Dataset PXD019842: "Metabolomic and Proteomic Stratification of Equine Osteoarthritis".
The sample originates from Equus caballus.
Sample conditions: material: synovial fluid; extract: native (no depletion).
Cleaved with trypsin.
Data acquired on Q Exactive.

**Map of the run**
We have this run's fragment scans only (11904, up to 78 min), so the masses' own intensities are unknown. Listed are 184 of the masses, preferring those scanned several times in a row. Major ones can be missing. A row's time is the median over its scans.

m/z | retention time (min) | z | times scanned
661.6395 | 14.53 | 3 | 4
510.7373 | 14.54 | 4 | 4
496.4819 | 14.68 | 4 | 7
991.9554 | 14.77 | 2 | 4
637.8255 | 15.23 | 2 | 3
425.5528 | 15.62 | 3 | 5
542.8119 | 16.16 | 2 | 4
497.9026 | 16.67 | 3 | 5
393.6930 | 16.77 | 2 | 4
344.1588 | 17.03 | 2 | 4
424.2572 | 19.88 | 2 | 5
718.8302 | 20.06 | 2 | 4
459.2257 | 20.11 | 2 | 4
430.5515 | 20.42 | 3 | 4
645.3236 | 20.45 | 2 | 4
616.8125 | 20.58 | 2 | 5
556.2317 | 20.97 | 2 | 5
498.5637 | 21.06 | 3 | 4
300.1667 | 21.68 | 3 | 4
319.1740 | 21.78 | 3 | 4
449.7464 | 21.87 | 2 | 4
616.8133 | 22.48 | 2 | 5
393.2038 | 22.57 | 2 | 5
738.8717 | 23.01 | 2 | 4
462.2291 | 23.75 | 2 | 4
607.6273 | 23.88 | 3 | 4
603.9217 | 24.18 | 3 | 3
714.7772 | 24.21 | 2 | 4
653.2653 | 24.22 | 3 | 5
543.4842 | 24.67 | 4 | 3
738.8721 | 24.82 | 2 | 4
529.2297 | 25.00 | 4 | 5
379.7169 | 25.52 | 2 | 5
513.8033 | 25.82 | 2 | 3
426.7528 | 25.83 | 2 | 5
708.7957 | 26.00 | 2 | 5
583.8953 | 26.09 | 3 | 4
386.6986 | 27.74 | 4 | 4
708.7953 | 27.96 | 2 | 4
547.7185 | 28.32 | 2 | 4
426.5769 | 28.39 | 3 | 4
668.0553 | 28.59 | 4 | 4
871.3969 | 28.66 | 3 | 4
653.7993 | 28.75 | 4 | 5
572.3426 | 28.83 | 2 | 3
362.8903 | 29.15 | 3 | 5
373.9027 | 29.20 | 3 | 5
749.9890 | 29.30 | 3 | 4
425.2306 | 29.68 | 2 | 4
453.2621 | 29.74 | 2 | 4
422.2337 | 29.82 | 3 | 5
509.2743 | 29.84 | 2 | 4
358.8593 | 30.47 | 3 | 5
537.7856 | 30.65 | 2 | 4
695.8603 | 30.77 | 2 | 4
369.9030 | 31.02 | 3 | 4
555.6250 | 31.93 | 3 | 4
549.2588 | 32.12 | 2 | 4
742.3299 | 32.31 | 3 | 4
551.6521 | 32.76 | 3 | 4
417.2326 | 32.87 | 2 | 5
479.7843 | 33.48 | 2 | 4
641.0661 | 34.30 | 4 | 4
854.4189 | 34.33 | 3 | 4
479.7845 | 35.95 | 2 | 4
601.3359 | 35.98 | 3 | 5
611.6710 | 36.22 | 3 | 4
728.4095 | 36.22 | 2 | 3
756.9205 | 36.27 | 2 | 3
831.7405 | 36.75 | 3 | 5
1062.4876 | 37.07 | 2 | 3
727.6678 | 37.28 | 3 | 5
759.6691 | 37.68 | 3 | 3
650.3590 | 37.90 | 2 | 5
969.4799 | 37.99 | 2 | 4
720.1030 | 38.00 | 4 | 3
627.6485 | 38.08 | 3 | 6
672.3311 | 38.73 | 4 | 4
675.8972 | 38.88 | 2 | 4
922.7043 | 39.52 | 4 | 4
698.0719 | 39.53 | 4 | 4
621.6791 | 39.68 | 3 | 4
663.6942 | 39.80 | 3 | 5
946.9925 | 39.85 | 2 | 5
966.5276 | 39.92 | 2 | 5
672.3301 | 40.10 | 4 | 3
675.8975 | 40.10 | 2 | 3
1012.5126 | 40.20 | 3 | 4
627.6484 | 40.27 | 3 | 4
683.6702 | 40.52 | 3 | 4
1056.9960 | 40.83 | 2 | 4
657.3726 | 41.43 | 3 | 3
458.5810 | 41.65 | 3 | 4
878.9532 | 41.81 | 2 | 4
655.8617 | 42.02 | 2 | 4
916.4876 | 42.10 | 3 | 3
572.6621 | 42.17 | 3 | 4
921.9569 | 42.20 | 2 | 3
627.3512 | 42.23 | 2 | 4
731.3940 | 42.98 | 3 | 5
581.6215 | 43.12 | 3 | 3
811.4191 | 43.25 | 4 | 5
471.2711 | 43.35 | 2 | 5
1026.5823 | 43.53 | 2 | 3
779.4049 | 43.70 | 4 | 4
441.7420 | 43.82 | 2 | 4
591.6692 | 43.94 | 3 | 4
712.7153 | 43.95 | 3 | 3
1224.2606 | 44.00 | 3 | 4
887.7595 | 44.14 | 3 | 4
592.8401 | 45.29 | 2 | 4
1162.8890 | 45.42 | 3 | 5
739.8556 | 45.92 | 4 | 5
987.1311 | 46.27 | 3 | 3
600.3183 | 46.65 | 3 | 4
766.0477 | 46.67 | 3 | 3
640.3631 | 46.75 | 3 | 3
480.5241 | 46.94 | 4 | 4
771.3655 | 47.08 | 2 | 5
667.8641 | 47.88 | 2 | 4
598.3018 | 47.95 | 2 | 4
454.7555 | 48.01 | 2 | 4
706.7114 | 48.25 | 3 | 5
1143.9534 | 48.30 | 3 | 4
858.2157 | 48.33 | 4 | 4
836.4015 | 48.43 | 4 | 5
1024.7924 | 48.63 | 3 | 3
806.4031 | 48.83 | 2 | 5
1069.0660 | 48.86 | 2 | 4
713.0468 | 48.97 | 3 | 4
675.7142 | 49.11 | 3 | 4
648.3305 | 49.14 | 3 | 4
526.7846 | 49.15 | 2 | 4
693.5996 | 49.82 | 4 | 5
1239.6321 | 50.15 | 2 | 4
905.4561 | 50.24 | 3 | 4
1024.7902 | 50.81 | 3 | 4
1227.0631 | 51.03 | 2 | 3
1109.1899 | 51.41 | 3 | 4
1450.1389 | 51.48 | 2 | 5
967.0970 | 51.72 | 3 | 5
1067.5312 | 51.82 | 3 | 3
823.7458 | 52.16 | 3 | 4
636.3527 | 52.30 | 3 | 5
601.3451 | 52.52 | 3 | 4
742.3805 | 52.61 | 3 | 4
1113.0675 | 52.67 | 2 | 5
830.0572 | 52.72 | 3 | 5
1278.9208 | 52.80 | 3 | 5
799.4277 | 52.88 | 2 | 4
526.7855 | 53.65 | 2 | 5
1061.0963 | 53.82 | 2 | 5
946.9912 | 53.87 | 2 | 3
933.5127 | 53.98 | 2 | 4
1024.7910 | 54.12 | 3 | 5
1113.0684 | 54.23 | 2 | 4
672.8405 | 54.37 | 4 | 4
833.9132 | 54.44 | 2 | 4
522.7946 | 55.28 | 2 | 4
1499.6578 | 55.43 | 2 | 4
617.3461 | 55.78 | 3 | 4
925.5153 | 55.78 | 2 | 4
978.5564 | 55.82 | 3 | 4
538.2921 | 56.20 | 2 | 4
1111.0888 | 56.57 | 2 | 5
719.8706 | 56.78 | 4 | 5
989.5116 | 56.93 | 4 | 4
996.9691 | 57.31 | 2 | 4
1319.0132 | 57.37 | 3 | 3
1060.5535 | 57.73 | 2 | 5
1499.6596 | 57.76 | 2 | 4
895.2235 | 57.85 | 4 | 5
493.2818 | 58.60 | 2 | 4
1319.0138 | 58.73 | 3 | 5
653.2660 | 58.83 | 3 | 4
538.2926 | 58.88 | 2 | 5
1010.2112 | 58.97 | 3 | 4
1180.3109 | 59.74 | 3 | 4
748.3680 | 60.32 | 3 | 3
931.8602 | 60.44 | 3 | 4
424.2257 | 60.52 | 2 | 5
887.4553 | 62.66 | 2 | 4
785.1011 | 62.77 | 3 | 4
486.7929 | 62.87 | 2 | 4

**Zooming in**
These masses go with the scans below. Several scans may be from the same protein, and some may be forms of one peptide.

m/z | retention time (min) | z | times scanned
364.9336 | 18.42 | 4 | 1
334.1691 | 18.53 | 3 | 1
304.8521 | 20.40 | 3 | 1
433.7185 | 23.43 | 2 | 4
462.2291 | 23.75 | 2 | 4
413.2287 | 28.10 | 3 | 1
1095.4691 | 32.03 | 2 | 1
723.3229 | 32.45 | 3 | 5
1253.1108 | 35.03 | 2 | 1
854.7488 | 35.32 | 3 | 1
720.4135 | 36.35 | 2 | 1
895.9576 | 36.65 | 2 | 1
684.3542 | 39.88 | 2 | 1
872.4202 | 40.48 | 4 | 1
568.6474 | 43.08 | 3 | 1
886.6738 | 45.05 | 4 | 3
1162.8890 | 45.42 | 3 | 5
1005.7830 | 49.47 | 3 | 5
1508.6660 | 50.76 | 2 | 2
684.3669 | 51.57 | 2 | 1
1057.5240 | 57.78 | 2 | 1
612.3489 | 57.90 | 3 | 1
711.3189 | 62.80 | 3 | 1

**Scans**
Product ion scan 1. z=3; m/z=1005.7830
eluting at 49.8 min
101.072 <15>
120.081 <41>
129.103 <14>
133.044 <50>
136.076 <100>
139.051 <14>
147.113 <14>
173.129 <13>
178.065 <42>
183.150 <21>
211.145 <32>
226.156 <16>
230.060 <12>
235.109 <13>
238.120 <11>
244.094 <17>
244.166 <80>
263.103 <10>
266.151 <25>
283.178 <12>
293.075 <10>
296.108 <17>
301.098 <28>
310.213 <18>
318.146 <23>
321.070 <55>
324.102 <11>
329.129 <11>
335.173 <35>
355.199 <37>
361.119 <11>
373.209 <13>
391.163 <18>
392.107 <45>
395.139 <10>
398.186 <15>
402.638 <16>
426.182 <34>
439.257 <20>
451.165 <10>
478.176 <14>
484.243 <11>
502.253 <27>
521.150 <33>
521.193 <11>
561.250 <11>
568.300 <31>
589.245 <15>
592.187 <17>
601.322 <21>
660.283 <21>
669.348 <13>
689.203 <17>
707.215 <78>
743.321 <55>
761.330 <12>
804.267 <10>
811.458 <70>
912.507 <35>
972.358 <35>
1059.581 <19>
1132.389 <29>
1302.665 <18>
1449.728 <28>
Match: C[Carbamidomethyl]C[Carbamidomethyl]AEADPPAC[Carbamidomethyl]YATVFDQFTPLVEEPK
How sure: 99%
From: a variant or close relative of Albumin (ALB, P35747)
Interpreted peaks: 101.07 [imm Q], 120.08 [imm F], 129.10 [y1-18], 133.04 [a1], 136.08 [imm Y], 147.11 [y1], 183.15 [internal PL-28], 211.15 [internal PL], 226.16 [y2-18], 235.11 [internal YA], 244.09 [internal DQ], 244.17 [y2], 263.10 [internal FD], 266.15 [internal PPA], 293.08 [a2], 296.11 [internal C[Carbamidomethyl]Y-28], 310.21 [internal PLV], 321.07 [b2], 324.10 [internal C[Carbamidomethyl]Y], 329.13 [internal PAC[Carbamidomethyl]], 355.20 [y3-18], 361.12 [internal C[Carbamidomethyl]AE], 373.21 [y3], 391.16 [internal FDQ], 392.11 [b3], 395.14 [internal AC[Carbamidomethyl]Y], 426.18 [internal PPAC[Carbamidomethyl]], 439.26 [internal PLVE], 484.24 [y4-18], 502.25 [y4], 521.15 [b4], 568.30 [internal PLVEE], 589.25 [internal PPAC[Carbamidomethyl]Y], 592.19 [b5], 601.32 [y5], 660.28 [internal PPAC[Carbamidomethyl]YA], 689.20 [b6-18], 707.22 [b6], 804.27 [b7], 811.46 [y7], 912.51 [y8], 972.36 [b9], 1059.58 [y9], 1132.39 [b10], 1302.67 [y11], 1449.73 [y12]

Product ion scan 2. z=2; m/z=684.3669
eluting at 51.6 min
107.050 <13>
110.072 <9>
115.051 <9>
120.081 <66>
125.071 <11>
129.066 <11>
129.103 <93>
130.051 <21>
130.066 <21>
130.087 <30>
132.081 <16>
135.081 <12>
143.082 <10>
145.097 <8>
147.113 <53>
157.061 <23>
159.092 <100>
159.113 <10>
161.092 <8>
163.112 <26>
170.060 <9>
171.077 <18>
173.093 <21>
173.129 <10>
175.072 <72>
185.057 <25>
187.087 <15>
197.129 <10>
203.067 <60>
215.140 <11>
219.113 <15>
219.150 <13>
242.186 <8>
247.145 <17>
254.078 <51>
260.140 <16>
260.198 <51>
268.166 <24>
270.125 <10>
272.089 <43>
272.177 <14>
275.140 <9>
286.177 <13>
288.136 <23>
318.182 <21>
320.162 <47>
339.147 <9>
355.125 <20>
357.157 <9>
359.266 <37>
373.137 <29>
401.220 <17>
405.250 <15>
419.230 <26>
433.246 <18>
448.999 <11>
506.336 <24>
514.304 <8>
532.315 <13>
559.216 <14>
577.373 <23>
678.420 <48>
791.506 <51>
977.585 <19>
Match: DSSTWLTAFVLK
How sure: 99%
From: C4a anaphylatoxin (LOC100059239, A0A9L0R7H5)
Interpreted peaks: 120.08 [imm F], 129.10 [y1-18], 130.09 [y1-17], 145.10 [internal TA-28], 147.11 [y1], 159.09 [imm W], 173.09 [internal TA], 175.07 [a2], 185.06 [b2-18], 197.13 [internal LT-18], 203.07 [b2], 215.14 [internal LT], 219.11 [internal AF], 219.15 [internal FV-28], 242.19 [y2-18], 247.15 [internal FV], 260.14 [internal TW-28], 260.20 [y2], 268.17 [internal LTA-18], 270.13 [internal TW-18], 272.09 [b3-18], 286.18 [internal LTA], 288.14 [internal TW], 318.18 [internal AFV], 320.16 [internal TAF], 359.27 [y3], 373.14 [b4-18], 401.22 [internal TWL], 419.23 [internal TAFV], 433.25 [internal LTAF], 506.34 [y4], 559.22 [b5-18], 577.37 [y5], 678.42 [y6], 791.51 [y7], 977.59 [y8]

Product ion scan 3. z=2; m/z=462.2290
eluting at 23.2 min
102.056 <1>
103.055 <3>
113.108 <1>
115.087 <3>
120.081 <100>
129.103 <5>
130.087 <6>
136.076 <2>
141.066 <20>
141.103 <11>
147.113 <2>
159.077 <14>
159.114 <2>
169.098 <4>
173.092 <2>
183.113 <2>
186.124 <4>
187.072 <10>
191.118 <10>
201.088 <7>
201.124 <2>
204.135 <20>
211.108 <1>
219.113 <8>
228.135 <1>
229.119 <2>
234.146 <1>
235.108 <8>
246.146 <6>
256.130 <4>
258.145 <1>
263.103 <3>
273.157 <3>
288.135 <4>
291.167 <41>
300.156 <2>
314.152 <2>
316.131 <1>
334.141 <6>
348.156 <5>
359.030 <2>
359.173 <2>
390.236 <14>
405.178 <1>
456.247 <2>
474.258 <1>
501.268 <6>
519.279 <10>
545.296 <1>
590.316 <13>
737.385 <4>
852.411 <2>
Match: ADFAEVSK[Carbamidomethyl]
How sure: 45%
From: Albumin (ALB, P35747), if the peptide is right
Interpreted peaks: 102.06 [imm E], 120.08 [imm F], 159.08 [a2], 173.09 [internal AE-28], 186.12 [y1-18], 187.07 [b2], 191.12 [internal FA-28], 201.09 [internal AE], 201.12 [internal EV-28], 204.14 [y1], 211.11 [internal EV-18], 219.11 [internal FA], 229.12 [internal EV], 235.11 [internal DF-28], 263.10 [internal DF], 273.16 [y2-18], 291.17 [y2], 300.16 [internal AEV], 316.13 [b3-18], 334.14 [b3], 348.16 [internal FAE], 390.24 [y3], 405.18 [b4], 501.27 [y4-18], 519.28 [y4], 590.32 [y5], 737.39 [y6], 852.41 [y7]

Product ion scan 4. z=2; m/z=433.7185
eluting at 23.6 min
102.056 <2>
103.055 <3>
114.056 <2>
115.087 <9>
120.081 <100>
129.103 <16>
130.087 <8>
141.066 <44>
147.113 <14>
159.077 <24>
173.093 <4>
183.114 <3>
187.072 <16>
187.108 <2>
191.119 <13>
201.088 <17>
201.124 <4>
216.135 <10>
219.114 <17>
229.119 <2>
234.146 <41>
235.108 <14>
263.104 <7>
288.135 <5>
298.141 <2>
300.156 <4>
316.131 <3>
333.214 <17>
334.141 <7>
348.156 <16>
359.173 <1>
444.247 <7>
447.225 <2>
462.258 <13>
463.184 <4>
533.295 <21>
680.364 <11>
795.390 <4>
Match: ADFAEVSK
How sure: 99%
From: Albumin (ALB, P35747)
Interpreted peaks: 102.06 [imm E], 120.08 [imm F], 129.10 [y1-18], 130.09 [y1-17], 147.11 [y1], 159.08 [a2], 173.09 [internal AE-28], 187.07 [b2], 187.11 [internal VS], 191.12 [internal FA-28], 201.09 [internal AE], 201.12 [internal EV-28], 216.14 [y2-18], 219.11 [internal FA], 229.12 [internal EV], 234.15 [y2], 235.11 [internal DF-28], 263.10 [internal DF], 300.16 [internal AEV], 316.13 [b3-18], 333.21 [y3], 334.14 [b3], 348.16 [internal FAE], 444.25 [y4-18], 447.23 [internal FAEV], 462.26 [y4], 463.18 [internal DFAE], 533.30 [y5], 680.36 [y6], 795.39 [y7]

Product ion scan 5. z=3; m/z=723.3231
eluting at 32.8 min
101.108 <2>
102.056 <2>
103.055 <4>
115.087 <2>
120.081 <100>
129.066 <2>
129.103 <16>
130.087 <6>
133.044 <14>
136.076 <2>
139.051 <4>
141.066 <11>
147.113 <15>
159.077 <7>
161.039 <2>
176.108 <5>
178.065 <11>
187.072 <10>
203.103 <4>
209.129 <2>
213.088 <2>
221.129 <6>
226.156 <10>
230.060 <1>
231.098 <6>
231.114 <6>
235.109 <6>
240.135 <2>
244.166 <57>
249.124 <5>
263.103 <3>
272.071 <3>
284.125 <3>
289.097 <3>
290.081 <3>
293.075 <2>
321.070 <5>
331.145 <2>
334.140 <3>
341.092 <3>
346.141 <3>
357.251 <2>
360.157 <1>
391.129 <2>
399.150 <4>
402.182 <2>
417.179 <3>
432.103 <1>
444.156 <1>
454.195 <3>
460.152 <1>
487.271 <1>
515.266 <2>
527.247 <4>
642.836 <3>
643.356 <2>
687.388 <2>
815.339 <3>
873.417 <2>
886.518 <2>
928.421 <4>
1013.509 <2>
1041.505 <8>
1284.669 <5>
Match: ADFTEC[Carbamidomethyl]C[Carbamidomethyl]PADDKAGC[Carbamidomethyl]LIPK
How sure: 90%
From: a variant or close relative of Albumin (ALB, P35747)
Interpreted peaks: 101.11 [imm K], 102.06 [imm E], 120.08 [imm F], 129.07 [internal AG], 129.10 [y1-18], 130.09 [y1-17], 133.04 [imm C(cam)], 147.11 [y1], 159.08 [a2], 187.07 [b2], 203.10 [internal TE-28], 213.09 [internal TE-18], 221.13 [internal FT-28], 226.16 [y2-18], 231.10 [internal TE], 231.11 [internal FT-18], 235.11 [internal DF-28], 244.17 [y2], 249.12 [internal FT], 263.10 [internal DF], 272.07 [internal EC[Carbamidomethyl]-18], 284.13 [internal PAD], 289.10 [internal AGC[Carbamidomethyl]], 290.08 [internal EC[Carbamidomethyl]], 293.08 [internal C[Carbamidomethyl]C[Carbamidomethyl]-28], 321.07 [internal C[Carbamidomethyl]C[Carbamidomethyl]], 331.15 [internal GC[Carbamidomethyl]L], 334.14 [b3], 357.25 [y3], 391.13 [internal TEC[Carbamidomethyl]], 399.15 [internal PADD], 402.18 [internal AGC[Carbamidomethyl]L], 417.18 [b4-18], 444.16 [internal C[Carbamidomethyl]PAD], 527.25 [internal PADDK], 642.84 [y12^2+], 687.39 [y6], 886.52 [y8], 1284.67 [y12]

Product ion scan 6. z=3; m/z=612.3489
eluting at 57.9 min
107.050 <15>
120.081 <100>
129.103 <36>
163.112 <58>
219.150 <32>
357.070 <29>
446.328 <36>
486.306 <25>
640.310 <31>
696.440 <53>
Match: [Gln->pyro-Glu]-QPFVQGLAPFAPITLPR
How sure: 60%
From: Angiotensinogen (AGT, F6W4R2), if the peptide is right
Interpreted peaks: 120.08 [imm F], 486.31 [y4], 640.31 [b6], 696.44 [y6]

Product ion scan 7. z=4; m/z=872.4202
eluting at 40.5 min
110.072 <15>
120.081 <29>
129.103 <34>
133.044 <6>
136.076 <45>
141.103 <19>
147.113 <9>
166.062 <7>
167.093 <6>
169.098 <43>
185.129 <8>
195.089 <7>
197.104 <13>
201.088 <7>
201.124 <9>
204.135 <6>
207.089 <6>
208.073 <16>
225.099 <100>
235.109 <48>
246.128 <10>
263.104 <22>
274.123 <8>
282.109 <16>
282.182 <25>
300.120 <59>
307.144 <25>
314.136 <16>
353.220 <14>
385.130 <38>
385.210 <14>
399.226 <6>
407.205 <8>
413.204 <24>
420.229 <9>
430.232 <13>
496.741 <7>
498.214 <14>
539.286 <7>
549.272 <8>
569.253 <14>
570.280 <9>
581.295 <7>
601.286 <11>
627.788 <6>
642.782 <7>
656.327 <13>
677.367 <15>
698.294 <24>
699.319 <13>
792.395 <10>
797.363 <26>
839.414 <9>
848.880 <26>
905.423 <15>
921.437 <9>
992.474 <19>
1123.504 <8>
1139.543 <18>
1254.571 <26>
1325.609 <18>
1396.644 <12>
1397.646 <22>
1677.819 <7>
Match: SHC[Carbamidomethyl]IAEVKEDDLPSDLPALAADFAEDKEIC[Carbamidomethyl]K
How sure: 99%
From: Albumin (ALB, P35747)
Interpreted peaks: 110.07 [imm H], 120.08 [imm F], 129.10 [y1-18], 133.04 [imm C(cam)], 141.10 [internal PA-28], 147.11 [y1], 169.10 [internal PA], 185.13 [internal IA], 197.10 [a2], 201.09 [internal AE], 207.09 [b2-18], 225.10 [b2], 235.11 [internal DF-28], 246.13 [internal C[Carbamidomethyl]I-28], 263.10 [internal DF], 274.12 [internal C[Carbamidomethyl]I], 282.11 [internal PSD-18], 282.18 [internal LPA], 300.12 [internal PSD], 307.14 [y2], 353.22 [internal PALA], 385.13 [b3], 413.20 [internal DLPS], 420.23 [y3], 496.74 [y8^2+], 498.21 [b4], 539.29 [internal PALAAD], 549.27 [y4], 569.25 [b5], 570.28 [y9^2+], 581.30 [internal PSDLPA], 627.79 [y10^2+], 642.78 [b11^2+], 677.37 [y5], 698.29 [b6], 699.32 [b12^2+], 792.40 [y6], 797.36 [b7], 839.41 [y15^2+], 848.88 [b15^2+], 905.42 [b16^2+], 921.44 [y7], 992.47 [y8], 1139.54 [y9], 1254.57 [y10], 1325.61 [y11], 1396.64 [y12], 1397.65 [b12], 1677.82 [y15]

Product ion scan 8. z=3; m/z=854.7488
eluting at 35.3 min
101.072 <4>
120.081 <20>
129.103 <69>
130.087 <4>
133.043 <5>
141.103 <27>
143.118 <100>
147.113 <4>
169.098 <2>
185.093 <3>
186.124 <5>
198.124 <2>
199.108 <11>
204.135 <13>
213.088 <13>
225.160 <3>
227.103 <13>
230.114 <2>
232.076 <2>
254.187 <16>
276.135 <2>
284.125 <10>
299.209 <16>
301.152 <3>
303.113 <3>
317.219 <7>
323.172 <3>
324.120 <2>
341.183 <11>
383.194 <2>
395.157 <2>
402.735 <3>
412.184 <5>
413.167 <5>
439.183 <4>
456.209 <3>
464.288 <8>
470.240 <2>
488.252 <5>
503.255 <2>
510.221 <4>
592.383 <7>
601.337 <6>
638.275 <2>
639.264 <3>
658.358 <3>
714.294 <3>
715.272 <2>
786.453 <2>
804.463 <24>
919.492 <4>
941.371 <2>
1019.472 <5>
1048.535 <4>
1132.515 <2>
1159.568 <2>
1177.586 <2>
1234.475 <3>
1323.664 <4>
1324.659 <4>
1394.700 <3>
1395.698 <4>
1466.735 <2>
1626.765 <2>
Match: unknown

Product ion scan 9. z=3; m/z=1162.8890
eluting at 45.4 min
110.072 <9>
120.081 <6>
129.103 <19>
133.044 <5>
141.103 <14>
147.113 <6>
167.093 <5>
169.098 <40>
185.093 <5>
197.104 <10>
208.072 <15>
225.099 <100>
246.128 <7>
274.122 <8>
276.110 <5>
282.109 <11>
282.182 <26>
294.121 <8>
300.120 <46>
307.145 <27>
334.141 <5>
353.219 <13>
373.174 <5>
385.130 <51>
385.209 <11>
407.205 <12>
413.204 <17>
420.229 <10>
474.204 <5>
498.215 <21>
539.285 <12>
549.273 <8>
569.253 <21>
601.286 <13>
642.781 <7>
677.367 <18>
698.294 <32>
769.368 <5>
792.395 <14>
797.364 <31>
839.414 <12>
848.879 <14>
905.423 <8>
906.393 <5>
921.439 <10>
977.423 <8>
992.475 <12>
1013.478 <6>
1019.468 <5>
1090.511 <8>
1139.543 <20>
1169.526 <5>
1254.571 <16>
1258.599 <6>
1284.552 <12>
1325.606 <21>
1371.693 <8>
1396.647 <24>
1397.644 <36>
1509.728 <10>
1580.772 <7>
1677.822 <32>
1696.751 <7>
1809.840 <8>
Same neutral mass as scan 7, at another charge, but 5 min later. Recurring here: that scan's y7, y8, y9, y10, y11, y12, y15 and y15^2+.
Match: SHC[Carbamidomethyl]IAEVKEDDLPSDLPALAADFAEDKEIC[Carbamidomethyl]K
How sure: 99%
From: Albumin (ALB, P35747)
Interpreted peaks: 110.07 [imm H], 120.08 [imm F], 129.10 [y1-18], 133.04 [imm C(cam)], 141.10 [internal PA-28], 147.11 [y1], 169.10 [internal PA], 185.09 [internal PS], 197.10 [a2], 225.10 [b2], 246.13 [internal C[Carbamidomethyl]I-28], 274.12 [internal C[Carbamidomethyl]I], 282.11 [internal PSD-18], 282.18 [internal LPA], 300.12 [internal PSD], 307.15 [y2], 334.14 [internal ADF], 353.22 [internal PALA], 373.17 [internal KED], 385.13 [b3], 413.20 [internal DLPS], 420.23 [y3], 474.20 [internal C[Carbamidomethyl]IAE], 498.22 [b4], 539.29 [internal PALAAD], 549.27 [y4], 569.25 [b5], 642.78 [b11^2+], 677.37 [y5], 698.29 [b6], 769.37 [a7], 792.40 [y6], 797.36 [b7], 839.41 [y15^2+], 848.88 [b15^2+], 905.42 [b16^2+], 921.44 [y7], 992.48 [y8], 1139.54 [y9], 1169.53 [b10], 1254.57 [y10], 1284.55 [b11], 1325.61 [y11], 1396.65 [y12], 1397.64 [b12], 1509.73 [y13], 1580.77 [y14], 1677.82 [y15], 1696.75 [b15], 1809.84 [b16]

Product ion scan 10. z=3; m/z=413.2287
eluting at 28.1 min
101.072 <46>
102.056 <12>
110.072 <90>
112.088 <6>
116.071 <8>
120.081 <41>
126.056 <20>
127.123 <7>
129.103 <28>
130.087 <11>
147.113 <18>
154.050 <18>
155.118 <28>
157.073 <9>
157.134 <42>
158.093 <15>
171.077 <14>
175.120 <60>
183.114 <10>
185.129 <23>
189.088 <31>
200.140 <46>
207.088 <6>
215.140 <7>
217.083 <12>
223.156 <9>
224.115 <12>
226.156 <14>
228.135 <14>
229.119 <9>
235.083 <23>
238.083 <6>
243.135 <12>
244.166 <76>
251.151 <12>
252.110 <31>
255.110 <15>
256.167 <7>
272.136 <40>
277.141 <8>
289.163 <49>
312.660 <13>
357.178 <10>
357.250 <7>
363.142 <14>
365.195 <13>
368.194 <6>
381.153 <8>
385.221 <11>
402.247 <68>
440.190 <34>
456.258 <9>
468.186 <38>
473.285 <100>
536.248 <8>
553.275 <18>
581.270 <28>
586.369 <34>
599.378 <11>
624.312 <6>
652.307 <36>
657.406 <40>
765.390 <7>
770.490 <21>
Match: SENHLALALNR
How sure: 99%
From: Albumin (ALB, P35747)
Interpreted peaks: 102.06 [imm E], 110.07 [imm H], 112.09 [imm R-17], 157.13 [internal LA-28], 158.09 [y1-17], 175.12 [y1], 185.13 [internal LA], 189.09 [a2], 200.14 [internal LN-28], 217.08 [b2], 223.16 [internal HL-28], 224.12 [internal NH-28], 228.14 [internal LN], 251.15 [internal HL], 252.11 [internal NH], 256.17 [internal ALA], 272.14 [y2-17], 289.16 [y2], 363.14 [internal ENH-18], 365.20 [internal NHL], 381.15 [internal ENH], 385.22 [y3-17], 402.25 [y3], 440.19 [a4], 456.26 [y4-17], 468.19 [b4], 473.29 [y4], 553.28 [a5], 581.27 [b5], 586.37 [y5], 624.31 [a6], 652.31 [b6], 657.41 [y6], 765.39 [b7], 770.49 [y7]

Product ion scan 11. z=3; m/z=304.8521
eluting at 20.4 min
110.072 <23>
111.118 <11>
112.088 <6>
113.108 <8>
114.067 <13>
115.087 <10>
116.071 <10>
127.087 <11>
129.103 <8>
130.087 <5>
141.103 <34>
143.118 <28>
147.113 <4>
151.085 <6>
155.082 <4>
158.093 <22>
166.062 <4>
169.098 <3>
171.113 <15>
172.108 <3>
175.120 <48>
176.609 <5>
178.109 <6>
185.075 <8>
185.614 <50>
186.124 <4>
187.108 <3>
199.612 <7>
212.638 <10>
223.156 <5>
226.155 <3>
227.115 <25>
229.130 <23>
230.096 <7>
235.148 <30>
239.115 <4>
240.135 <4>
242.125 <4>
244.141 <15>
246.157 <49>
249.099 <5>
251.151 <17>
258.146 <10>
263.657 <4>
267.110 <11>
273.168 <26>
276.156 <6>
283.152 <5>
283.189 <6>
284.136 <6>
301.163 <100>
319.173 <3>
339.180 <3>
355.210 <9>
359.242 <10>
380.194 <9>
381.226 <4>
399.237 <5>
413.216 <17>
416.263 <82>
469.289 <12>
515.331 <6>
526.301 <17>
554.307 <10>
Match: SRGPVGLAR
How sure: 99%
From: C4a anaphylatoxin (LOC100059239, A0A9L0R7H5)
Interpreted peaks: 112.09 [imm R-17], 127.09 [internal GP-28], 143.12 [internal GL-28], 151.09 [b3^2+], 155.08 [internal GP], 158.09 [y1-17], 171.11 [internal GL], 175.12 [y1], 199.61 [b4^2+], 227.12 [b2-17], 229.13 [y2-17], 244.14 [b2], 246.16 [y2], 273.17 [a3], 283.15 [b3-18], 284.14 [b3-17], 301.16 [b3], 359.24 [y3], 399.24 [y4-17], 416.26 [y4], 515.33 [y5], 554.31 [b6]

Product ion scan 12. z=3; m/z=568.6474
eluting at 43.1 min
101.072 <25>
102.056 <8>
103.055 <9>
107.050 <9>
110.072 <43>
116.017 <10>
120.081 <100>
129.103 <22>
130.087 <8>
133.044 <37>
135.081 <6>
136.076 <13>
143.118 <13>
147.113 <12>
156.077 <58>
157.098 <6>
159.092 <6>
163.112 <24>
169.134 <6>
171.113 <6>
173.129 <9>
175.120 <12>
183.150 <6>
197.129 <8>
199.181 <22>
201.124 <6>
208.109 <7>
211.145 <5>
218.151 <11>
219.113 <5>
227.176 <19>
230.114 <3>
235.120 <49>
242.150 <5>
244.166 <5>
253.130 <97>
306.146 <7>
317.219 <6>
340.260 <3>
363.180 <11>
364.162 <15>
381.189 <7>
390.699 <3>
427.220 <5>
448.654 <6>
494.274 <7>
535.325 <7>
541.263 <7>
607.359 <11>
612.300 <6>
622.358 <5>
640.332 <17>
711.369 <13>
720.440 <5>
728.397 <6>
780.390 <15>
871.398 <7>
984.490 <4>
Match: VPLSENAC[Carbamidomethyl]LLLIQPH
How sure: 99%
From: Angiotensinogen (AGT, F6W4R2)
Interpreted peaks: 101.07 [imm Q], 102.06 [imm E], 110.07 [imm H], 133.04 [imm C(cam)], 156.08 [y1], 169.13 [a2], 197.13 [b2], 235.12 [y2-18], 253.13 [y2], 340.26 [internal LLL], 363.18 [y3-18], 364.16 [y3-17], 381.19 [y3], 427.22 [internal PLSE], 494.27 [y4], 541.26 [internal PLSEN], 607.36 [y5], 612.30 [internal PLSENA], 640.33 [b6], 711.37 [b7], 720.44 [y6], 871.40 [b8], 984.49 [b9]

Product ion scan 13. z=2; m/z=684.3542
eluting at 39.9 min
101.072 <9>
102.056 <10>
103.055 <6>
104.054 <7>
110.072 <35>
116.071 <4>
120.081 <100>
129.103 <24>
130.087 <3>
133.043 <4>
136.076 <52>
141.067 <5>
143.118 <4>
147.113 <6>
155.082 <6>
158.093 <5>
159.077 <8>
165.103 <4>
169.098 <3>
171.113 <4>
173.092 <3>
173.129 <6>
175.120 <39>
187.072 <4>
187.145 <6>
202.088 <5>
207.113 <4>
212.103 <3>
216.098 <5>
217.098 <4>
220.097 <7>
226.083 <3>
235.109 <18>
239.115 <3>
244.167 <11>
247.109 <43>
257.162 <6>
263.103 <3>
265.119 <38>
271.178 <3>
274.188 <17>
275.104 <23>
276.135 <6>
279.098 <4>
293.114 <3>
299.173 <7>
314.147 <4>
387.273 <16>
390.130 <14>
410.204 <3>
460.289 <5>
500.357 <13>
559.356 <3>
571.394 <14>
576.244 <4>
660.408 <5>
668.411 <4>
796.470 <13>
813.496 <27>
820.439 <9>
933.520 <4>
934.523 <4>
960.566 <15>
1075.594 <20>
Match: EYDFQNALIVR
How sure: 99%
From: Albumin (ALB, P35747)
Interpreted peaks: 101.07 [imm Q], 102.06 [a1], 120.08 [imm F], 136.08 [imm Y], 158.09 [y1-17], 175.12 [y1], 235.11 [internal DF-28], 257.16 [y2-17], 263.10 [internal DF], 265.12 [a2], 274.19 [y2], 275.10 [b2-18], 276.14 [internal FQ], 279.10 [internal YD], 293.11 [b2], 299.17 [internal NAL], 314.15 [internal QNA], 387.27 [y3], 390.13 [b3-18], 500.36 [y4], 571.39 [y5], 668.41 [y6-17], 796.47 [y7-17], 813.50 [y7], 960.57 [y8], 1075.59 [y9]

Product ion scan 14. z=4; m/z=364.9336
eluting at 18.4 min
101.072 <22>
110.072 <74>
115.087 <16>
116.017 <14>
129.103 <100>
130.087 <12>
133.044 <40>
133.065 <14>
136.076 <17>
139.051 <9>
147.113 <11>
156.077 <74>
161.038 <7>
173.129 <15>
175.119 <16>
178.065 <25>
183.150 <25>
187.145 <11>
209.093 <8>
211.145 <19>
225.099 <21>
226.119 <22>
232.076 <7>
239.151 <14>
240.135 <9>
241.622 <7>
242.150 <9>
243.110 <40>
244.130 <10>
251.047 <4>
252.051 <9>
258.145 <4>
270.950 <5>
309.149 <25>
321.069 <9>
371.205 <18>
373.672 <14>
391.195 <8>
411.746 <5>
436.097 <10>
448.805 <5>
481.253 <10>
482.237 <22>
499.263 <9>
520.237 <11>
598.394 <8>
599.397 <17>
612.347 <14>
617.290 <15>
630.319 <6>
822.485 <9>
Match: AC[Carbamidomethyl]C[Carbamidomethyl]DKPLLQKSH
How sure: 99%
From: Albumin (ALB, P35747)
Interpreted peaks: 101.07 [imm Q], 110.07 [imm H], 133.04 [imm C(cam)], 156.08 [y1], 225.10 [y2-18], 232.08 [b2], 241.62 [y4-17^2+], 243.11 [y2], 371.21 [y3], 411.75 [y7^2+], 436.10 [internal C[Carbamidomethyl]C[Carbamidomethyl]D], 481.25 [y4-18], 482.24 [y4-17], 499.26 [y4], 612.35 [y5], 822.49 [y7]

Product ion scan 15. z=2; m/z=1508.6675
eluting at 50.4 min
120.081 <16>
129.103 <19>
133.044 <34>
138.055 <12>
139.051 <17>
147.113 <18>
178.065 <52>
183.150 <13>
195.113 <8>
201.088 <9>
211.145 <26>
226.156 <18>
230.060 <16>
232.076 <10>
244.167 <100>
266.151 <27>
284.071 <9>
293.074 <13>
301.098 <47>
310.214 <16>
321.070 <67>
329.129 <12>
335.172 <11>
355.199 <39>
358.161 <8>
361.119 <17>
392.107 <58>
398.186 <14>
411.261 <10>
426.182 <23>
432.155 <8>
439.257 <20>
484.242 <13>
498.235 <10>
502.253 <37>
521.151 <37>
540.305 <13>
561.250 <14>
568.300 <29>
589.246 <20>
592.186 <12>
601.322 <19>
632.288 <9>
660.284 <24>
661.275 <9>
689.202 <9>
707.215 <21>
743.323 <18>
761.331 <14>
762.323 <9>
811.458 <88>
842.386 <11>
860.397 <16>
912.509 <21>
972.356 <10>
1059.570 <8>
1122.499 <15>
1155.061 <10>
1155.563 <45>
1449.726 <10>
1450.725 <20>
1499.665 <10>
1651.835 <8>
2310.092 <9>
Relative to scan 1, this peptide measures about 0.99 Da heavier. The peaks in common include scan 1's b9, y1, y2, y4, y5, y7, y8 and y9. Moved by the same mass: scan 1's y12 to 1450.73.
Match: C[Carbamidomethyl]C[Carbamidomethyl]AEADPPAC[Carbamidomethyl]YATVFDQ[Deamidated]FTPLVEEPK
How sure: 75%
Could also be: C[Carbamidomethyl]C[Carbamidomethyl]AEADPPAC[Carbamidomethyl]YATVFDQFTPLVEEPK picked at isotope +1 20%
From: a variant or close relative of Albumin (ALB, P35747)
Interpreted peaks for the leading candidate: 120.08 [imm F], 129.10 [y1-18], 133.04 [a1], 147.11 [y1], 183.15 [internal PL-28], 195.11 [internal PP], 201.09 [internal AE], 211.15 [internal PL], 226.16 [y2-18], 232.08 [internal C[Carbamidomethyl]A], 244.17 [y2], 266.15 [internal PPA], 293.07 [a2], 310.21 [internal PLV], 321.07 [b2], 329.13 [internal PAC[Carbamidomethyl]], 355.20 [y3-18], 358.16 [internal VEE], 361.12 [internal C[Carbamidomethyl]AE], 392.11 [b3], 411.26 [internal TPLV], 426.18 [internal PPAC[Carbamidomethyl]], 432.16 [internal C[Carbamidomethyl]AEA], 439.26 [internal PLVE], 484.24 [y4-18], 502.25 [y4], 521.15 [b4], 568.30 [internal PLVEE], 589.25 [internal PPAC[Carbamidomethyl]Y], 592.19 [b5], 601.32 [y5], 660.28 [internal PPAC[Carbamidomethyl]YA], 689.20 [b6-18], 707.22 [b6], 811.46 [y7], 912.51 [y8], 972.36 [b9], 1059.57 [y9], 1155.56 [y20^2+], 1450.73 [y12], 1499.67 [p-18^2+], 2310.09 [y20]

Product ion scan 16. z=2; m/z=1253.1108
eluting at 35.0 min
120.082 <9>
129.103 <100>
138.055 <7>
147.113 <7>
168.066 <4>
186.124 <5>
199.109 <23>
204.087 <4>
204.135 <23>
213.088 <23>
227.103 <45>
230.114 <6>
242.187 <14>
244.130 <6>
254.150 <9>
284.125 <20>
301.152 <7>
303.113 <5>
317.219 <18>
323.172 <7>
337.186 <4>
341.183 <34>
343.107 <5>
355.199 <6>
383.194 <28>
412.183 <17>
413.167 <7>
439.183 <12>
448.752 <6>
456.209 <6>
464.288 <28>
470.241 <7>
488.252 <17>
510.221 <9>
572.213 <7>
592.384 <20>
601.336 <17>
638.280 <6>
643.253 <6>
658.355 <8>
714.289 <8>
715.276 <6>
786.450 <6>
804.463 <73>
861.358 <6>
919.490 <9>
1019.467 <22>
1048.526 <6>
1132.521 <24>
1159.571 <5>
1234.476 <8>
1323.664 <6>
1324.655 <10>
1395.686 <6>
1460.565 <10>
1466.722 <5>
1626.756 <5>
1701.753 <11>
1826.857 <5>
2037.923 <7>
Match: LKPEPDAQC[Carbamidomethyl]AAFQ[Deamidated]EDPDKFLGK
How sure: 90%
From: Albumin (ALB, P35747)
Interpreted peaks: 120.08 [imm F], 129.10 [y1-18], 147.11 [y1], 186.12 [y2-18], 204.14 [y2], 242.19 [b2], 284.13 [internal PDA], 303.11 [internal C[Carbamidomethyl]AA], 317.22 [y3], 337.19 [internal KPE-18], 341.18 [internal PDK], 355.20 [internal KPE], 412.18 [internal PDAQ], 413.17 [internal EPDA], 439.18 [internal PEPD], 456.21 [internal DPDK], 464.29 [y4], 488.25 [internal PDKF], 510.22 [internal PEPDA], 572.21 [internal PDAQC[Carbamidomethyl]], 592.38 [y5], 601.34 [internal PDKFL], 638.28 [internal PEPDAQ], 643.25 [internal PDAQC[Carbamidomethyl]A], 658.36 [internal PDKFLG], 786.45 [y7-18], 804.46 [y7], 919.49 [y8], 1019.47 [y18^2+], 1048.53 [y9], 1132.52 [y20^2+], 1159.57 [y10-18], 1324.66 [y11], 1395.69 [y12], 1466.72 [y13], 1626.76 [y14], 1701.75 [b15], 2037.92 [y18]

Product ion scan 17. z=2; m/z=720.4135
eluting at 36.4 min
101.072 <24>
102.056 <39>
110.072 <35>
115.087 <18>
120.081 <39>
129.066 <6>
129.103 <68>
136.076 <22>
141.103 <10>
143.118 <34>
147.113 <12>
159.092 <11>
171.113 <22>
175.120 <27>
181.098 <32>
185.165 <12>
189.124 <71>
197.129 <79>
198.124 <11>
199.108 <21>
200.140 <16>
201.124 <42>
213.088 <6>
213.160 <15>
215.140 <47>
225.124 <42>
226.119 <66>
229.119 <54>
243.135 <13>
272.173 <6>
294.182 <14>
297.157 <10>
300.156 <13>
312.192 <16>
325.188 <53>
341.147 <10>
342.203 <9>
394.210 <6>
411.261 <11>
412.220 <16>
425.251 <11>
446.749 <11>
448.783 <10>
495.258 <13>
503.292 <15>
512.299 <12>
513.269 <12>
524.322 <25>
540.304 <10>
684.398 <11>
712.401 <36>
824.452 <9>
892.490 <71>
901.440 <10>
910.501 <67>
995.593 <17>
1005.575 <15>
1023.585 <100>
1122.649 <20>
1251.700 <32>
Match: KAPQVSTPTLVEIG
How sure: 99%
From: Albumin (ALB, P35747)
Interpreted peaks: 101.07 [imm Q], 102.06 [imm E], 171.11 [y2-18], 189.12 [y2], 200.14 [b2], 294.18 [internal PTL-18], 297.16 [internal APQ], 300.16 [y3-18], 312.19 [internal PTL], 325.19 [internal PQV], 342.20 [internal LVE], 411.26 [internal PTLV], 412.22 [internal PQVS], 425.25 [b4], 446.75 [b9-18^2+], 503.29 [b10-18^2+], 512.30 [b10^2+], 513.27 [internal PQVST], 524.32 [b5], 540.30 [internal PTLVE], 712.40 [b7], 892.49 [b9-18], 910.50 [b9], 995.59 [a10], 1005.58 [b10-18], 1023.59 [b10], 1122.65 [b11], 1251.70 [b12]

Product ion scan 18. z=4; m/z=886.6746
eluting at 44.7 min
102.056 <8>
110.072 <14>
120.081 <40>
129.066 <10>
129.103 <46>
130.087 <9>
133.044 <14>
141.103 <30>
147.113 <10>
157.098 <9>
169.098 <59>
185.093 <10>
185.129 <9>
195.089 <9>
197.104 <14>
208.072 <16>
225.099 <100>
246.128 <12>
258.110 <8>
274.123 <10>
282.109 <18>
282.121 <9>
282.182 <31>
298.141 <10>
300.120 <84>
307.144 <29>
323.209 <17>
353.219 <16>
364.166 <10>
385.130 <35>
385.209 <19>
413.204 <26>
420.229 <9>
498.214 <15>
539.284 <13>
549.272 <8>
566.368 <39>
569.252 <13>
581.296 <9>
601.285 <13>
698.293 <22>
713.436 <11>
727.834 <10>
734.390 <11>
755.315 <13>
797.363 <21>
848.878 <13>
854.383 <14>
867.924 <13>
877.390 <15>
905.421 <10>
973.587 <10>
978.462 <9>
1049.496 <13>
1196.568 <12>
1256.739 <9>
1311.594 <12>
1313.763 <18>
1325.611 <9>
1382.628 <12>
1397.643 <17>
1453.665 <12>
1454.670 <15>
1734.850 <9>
Against scan 7, this peptide measures about 57.02 Da heavier. Shared peaks include that scan's b7, b12, b15^2+, b16^2+, y1, y2, y3 and y4. Moved by the same mass: scan 7's y5 to 734.39, y7 to 978.46, y8 to 1049.50, y9 to 1196.57, y10 to 1311.59.
Match: SHC[Carbamidomethyl]IAEVKEDDLPSDLPALAADFAEDK[Carbamidomethyl]EIC[Carbamidomethyl]K
How sure: 70%
From: Albumin (ALB, P35747), if the peptide is right
Interpreted peaks: 102.06 [imm E], 110.07 [imm H], 120.08 [imm F], 129.10 [y1-18], 130.09 [y1-17], 133.04 [imm C(cam)], 141.10 [internal PA-28], 147.11 [y1], 157.10 [internal PS-28], 169.10 [internal PA], 185.09 [internal PS], 185.13 [internal IA], 197.10 [a2], 225.10 [b2], 246.13 [internal C[Carbamidomethyl]I-28], 258.11 [internal AAD], 274.12 [internal C[Carbamidomethyl]I], 282.11 [internal PSD-18], 282.18 [internal LPA], 300.12 [internal PSD], 307.14 [y2], 353.22 [internal PALA], 385.13 [b3], 413.20 [internal DLPS], 420.23 [y3], 498.21 [b4], 539.28 [internal PALAAD], 549.27 [y4], 569.25 [b5], 581.30 [internal PSDLPA], 698.29 [b6], 734.39 [y5], 797.36 [b7], 848.88 [b15^2+], 867.92 [y15^2+], 905.42 [b16^2+], 978.46 [y7], 1049.50 [y8], 1196.57 [y9], 1311.59 [y10], 1382.63 [y11], 1397.64 [b12], 1453.67 [y12], 1454.67 [y12 isotope], 1734.85 [y15]

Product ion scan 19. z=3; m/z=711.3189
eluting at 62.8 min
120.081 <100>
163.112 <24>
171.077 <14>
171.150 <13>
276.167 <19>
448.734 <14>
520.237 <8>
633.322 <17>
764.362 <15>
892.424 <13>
Match: DMENLEDVFFQMLDETR
How sure: 90%
From: Complement factor B (CFB, A0A3Q2IDD2)
Interpreted peaks: 120.08 [imm F], 276.17 [y2], 520.24 [y4], 633.32 [y5], 764.36 [y6], 892.42 [y7]

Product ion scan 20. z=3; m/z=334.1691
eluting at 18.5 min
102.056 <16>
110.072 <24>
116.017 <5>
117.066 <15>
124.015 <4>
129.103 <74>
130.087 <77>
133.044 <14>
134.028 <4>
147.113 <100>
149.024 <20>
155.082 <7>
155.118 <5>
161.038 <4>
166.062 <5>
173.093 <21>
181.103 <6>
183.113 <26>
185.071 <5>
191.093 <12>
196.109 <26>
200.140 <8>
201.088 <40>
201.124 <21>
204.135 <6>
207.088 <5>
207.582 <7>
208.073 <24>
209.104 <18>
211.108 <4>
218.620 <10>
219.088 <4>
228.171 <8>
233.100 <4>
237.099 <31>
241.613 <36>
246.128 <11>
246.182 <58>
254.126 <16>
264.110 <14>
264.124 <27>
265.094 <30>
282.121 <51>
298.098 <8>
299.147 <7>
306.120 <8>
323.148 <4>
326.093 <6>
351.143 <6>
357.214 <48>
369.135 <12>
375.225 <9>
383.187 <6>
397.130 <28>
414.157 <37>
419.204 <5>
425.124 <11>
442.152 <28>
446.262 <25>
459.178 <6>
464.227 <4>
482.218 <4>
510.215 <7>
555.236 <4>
Match: [Carbamidomethyl]-SHC[Carbamidomethyl]IAEVK
How sure: 50%
Could also be: SH[Carbamidomethyl]C[Carbamidomethyl]IAEVK 25%
From: Albumin (ALB, P35747), if the peptide is right
Interpreted peaks for the leading candidate: 102.06 [imm E], 110.07 [imm H], 117.07 [a1], 129.10 [y1-18], 130.09 [y1-17], 133.04 [imm C(cam)], 147.11 [y1], 173.09 [internal AE-28], 201.09 [internal AE], 228.17 [y2-18], 246.18 [y2], 254.13 [a2], 264.11 [b2-18], 282.12 [b2], 298.10 [internal HC[Carbamidomethyl]], 357.21 [y3-18], 375.23 [y3], 414.16 [a3], 442.15 [b3], 446.26 [y4], 482.22 [internal HC[Carbamidomethyl]IA], 555.24 [b4]

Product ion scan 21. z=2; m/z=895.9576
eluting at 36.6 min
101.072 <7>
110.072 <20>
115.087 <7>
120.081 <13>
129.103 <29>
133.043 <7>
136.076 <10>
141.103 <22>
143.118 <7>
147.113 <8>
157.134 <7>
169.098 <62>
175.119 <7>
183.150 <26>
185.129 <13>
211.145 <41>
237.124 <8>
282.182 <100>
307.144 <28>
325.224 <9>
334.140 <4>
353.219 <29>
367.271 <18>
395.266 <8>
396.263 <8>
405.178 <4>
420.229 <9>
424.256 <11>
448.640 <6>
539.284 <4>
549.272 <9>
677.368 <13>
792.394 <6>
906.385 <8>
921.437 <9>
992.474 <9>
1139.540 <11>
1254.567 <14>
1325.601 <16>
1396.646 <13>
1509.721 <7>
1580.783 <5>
Relative to scan 9, the neutral mass is about 1695.74 Da lighter. Shared peaks include that scan's y6, y7, y8, y9, y10, y11, y12 and y13.
Match: LPALAADFAEDKEIC[Carbamidomethyl]K
How sure: 99%
From: Albumin (ALB, P35747)
Interpreted peaks: 120.08 [imm F], 129.10 [y1-18], 133.04 [imm C(cam)], 141.10 [internal PA-28], 147.11 [y1], 157.13 [internal AL-28], 169.10 [internal PA], 183.15 [a2], 185.13 [internal AL], 211.15 [b2], 282.18 [b3], 307.14 [y2], 334.14 [internal ADF], 353.22 [internal PALA], 367.27 [a4], 395.27 [b4], 405.18 [internal AADF], 420.23 [y3], 424.26 [internal PALAA], 539.28 [internal PALAAD], 549.27 [y4], 677.37 [y5], 792.39 [y6], 921.44 [y7], 992.47 [y8], 1139.54 [y9], 1254.57 [y10], 1325.60 [y11], 1396.65 [y12], 1509.72 [y13]

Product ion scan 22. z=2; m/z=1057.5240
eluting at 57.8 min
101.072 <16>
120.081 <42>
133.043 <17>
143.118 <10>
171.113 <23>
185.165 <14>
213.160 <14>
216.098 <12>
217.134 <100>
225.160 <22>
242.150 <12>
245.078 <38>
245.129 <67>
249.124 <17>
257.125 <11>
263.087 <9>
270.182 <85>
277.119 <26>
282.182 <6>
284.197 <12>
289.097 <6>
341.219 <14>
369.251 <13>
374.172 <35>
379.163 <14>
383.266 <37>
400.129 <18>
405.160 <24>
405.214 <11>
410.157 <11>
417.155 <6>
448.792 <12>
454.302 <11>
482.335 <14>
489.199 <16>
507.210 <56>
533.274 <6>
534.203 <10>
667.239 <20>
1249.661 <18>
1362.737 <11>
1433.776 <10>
Match: GLVLVAFSQYLQQC[Carbamidomethyl]PFED
How sure: 90%
From: Albumin (ALB, P35747)
Interpreted peaks: 101.07 [imm Q], 120.08 [imm F], 133.04 [imm C(cam)], 143.12 [a2], 171.11 [b2], 245.08 [y2-18], 263.09 [y2], 270.18 [b3], 284.20 [internal LVA], 374.17 [internal PFE], 379.16 [internal SQY], 383.27 [b4], 405.16 [internal C[Carbamidomethyl]PF], 405.21 [internal QYL], 410.16 [y3], 417.16 [internal QQC[Carbamidomethyl]], 482.34 [b5], 489.20 [y4-18], 507.21 [y4], 533.27 [internal QYLQ], 534.20 [internal C[Carbamidomethyl]PFE], 667.24 [y5]

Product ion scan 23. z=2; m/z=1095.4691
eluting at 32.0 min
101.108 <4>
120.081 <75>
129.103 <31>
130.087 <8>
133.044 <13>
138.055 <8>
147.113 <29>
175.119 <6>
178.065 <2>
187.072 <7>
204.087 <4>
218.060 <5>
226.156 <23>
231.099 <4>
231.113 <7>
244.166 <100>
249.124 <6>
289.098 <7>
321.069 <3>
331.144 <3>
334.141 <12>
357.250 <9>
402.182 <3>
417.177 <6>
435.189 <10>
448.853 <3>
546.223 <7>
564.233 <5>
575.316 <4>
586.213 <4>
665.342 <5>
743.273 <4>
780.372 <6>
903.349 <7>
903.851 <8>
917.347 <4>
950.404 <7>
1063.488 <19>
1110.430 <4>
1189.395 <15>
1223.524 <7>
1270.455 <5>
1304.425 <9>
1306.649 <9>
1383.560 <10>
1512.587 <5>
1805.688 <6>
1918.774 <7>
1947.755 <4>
Compared with scan 5, this peptide measures about 21.98 Da heavier. The peaks in common include that scan's b2, b3, y1, y2 and y3. Moved by the same mass: that scan's y12 to 1306.65.
Match: ADFTEC[Carbamidomethyl]C[Carbamidomethyl]PADDKAGC[Carbamidomethyl]LIPK and a sodium ion in place of a proton (+21.982 Da), position not fixed by the fragments
How sure: 90%
From: a variant or close relative of Albumin (ALB, P35747)
Interpreted peaks: 101.11 [imm K], 120.08 [imm F], 129.10 [y1-18], 130.09 [y1-17], 133.04 [imm C(cam)], 147.11 [y1], 187.07 [b2], 218.06 [internal GC[Carbamidomethyl]], 226.16 [y2-18], 231.10 [internal TE], 231.11 [internal FT-18], 244.17 [y2], 249.12 [internal FT], 289.10 [internal AGC[Carbamidomethyl]], 321.07 [internal C[Carbamidomethyl]C[Carbamidomethyl]], 331.14 [internal GC[Carbamidomethyl]L], 334.14 [b3], 357.25 [y3], 402.18 [internal AGC[Carbamidomethyl]L], 417.18 [b4-18], 435.19 [b4], 546.22 [b5-18], 564.23 [b5], 743.27 [b13-18^2+], 917.35 [b16^2+], 1189.40 [b10], 1304.43 [b11], 1306.65 [y12]

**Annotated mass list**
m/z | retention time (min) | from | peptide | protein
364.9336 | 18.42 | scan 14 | AC[Carbamidomethyl]C[Carbamidomethyl]DKPLLQKSH | ALB
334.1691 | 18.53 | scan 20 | [Carbamidomethyl]-SHC[Carbamidomethyl]IAEVK (only a guess) | ALB, if the peptide is right
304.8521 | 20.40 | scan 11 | SRGPVGLAR | C4a anaphylatoxin (A0A9L0R7H5)
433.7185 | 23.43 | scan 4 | ADFAEVSK | ALB
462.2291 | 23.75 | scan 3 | ADFAEVSK[Carbamidomethyl] (only a guess) | ALB, if the peptide is right
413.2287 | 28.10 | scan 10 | SENHLALALNR | ALB
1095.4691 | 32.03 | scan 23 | ADFTEC[Carbamidomethyl]C[Carbamidomethyl]PADDKAGC[Carbamidomethyl]LIPK with a sodium ion in place of a proton (+21.982 Da); the site is not settled | a variant or close relative of ALB
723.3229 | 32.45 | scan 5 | ADFTEC[Carbamidomethyl]C[Carbamidomethyl]PADDKAGC[Carbamidomethyl]LIPK | a variant or close relative of ALB
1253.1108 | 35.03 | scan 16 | LKPEPDAQC[Carbamidomethyl]AAFQ[Deamidated]EDPDKFLGK | ALB
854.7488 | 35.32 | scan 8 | unlabelled | -
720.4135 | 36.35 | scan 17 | KAPQVSTPTLVEIG | ALB
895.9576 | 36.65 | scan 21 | LPALAADFAEDKEIC[Carbamidomethyl]K | ALB
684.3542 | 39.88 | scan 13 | EYDFQNALIVR | ALB
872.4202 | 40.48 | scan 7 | SHC[Carbamidomethyl]IAEVKEDDLPSDLPALAADFAEDKEIC[Carbamidomethyl]K | ALB
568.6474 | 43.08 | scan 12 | VPLSENAC[Carbamidomethyl]LLLIQPH | AGT
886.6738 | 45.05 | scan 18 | SHC[Carbamidomethyl]IAEVKEDDLPSDLPALAADFAEDK[Carbamidomethyl]EIC[Carbamidomethyl]K (uncertain) | ALB, if the peptide is right
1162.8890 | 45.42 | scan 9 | SHC[Carbamidomethyl]IAEVKEDDLPSDLPALAADFAEDKEIC[Carbamidomethyl]K | ALB
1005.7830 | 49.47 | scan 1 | C[Carbamidomethyl]C[Carbamidomethyl]AEADPPAC[Carbamidomethyl]YATVFDQFTPLVEEPK | a variant or close relative of ALB
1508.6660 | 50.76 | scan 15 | C[Carbamidomethyl]C[Carbamidomethyl]AEADPPAC[Carbamidomethyl]YATVFDQ[Deamidated]FTPLVEEPK (uncertain) | a variant or close relative of ALB
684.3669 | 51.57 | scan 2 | DSSTWLTAFVLK | C4a anaphylatoxin (A0A9L0R7H5)
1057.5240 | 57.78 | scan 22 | GLVLVAFSQYLQQC[Carbamidomethyl]PFED | ALB
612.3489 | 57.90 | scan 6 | [Gln->pyro-Glu]-QPFVQGLAPFAPITLPR (uncertain) | AGT, if the peptide is right
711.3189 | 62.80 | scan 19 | DMENLEDVFFQMLDETR | CFB

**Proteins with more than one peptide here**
- Scans 1, 4, 5, 7, 9, 10, 13, 14, 15, 16, 17, 21, 22 and 23: 11 peptides of Albumin (ALB, P35747) or of its close relatives. Scans 3, 18 and 20 may belong here too.
- Scans 2 and 11: 2 peptides of C4a anaphylatoxin (LOC100059239, A0A9L0R7H5). These scans cover residues 748-756 and 1073-1084 of its 1744 residues.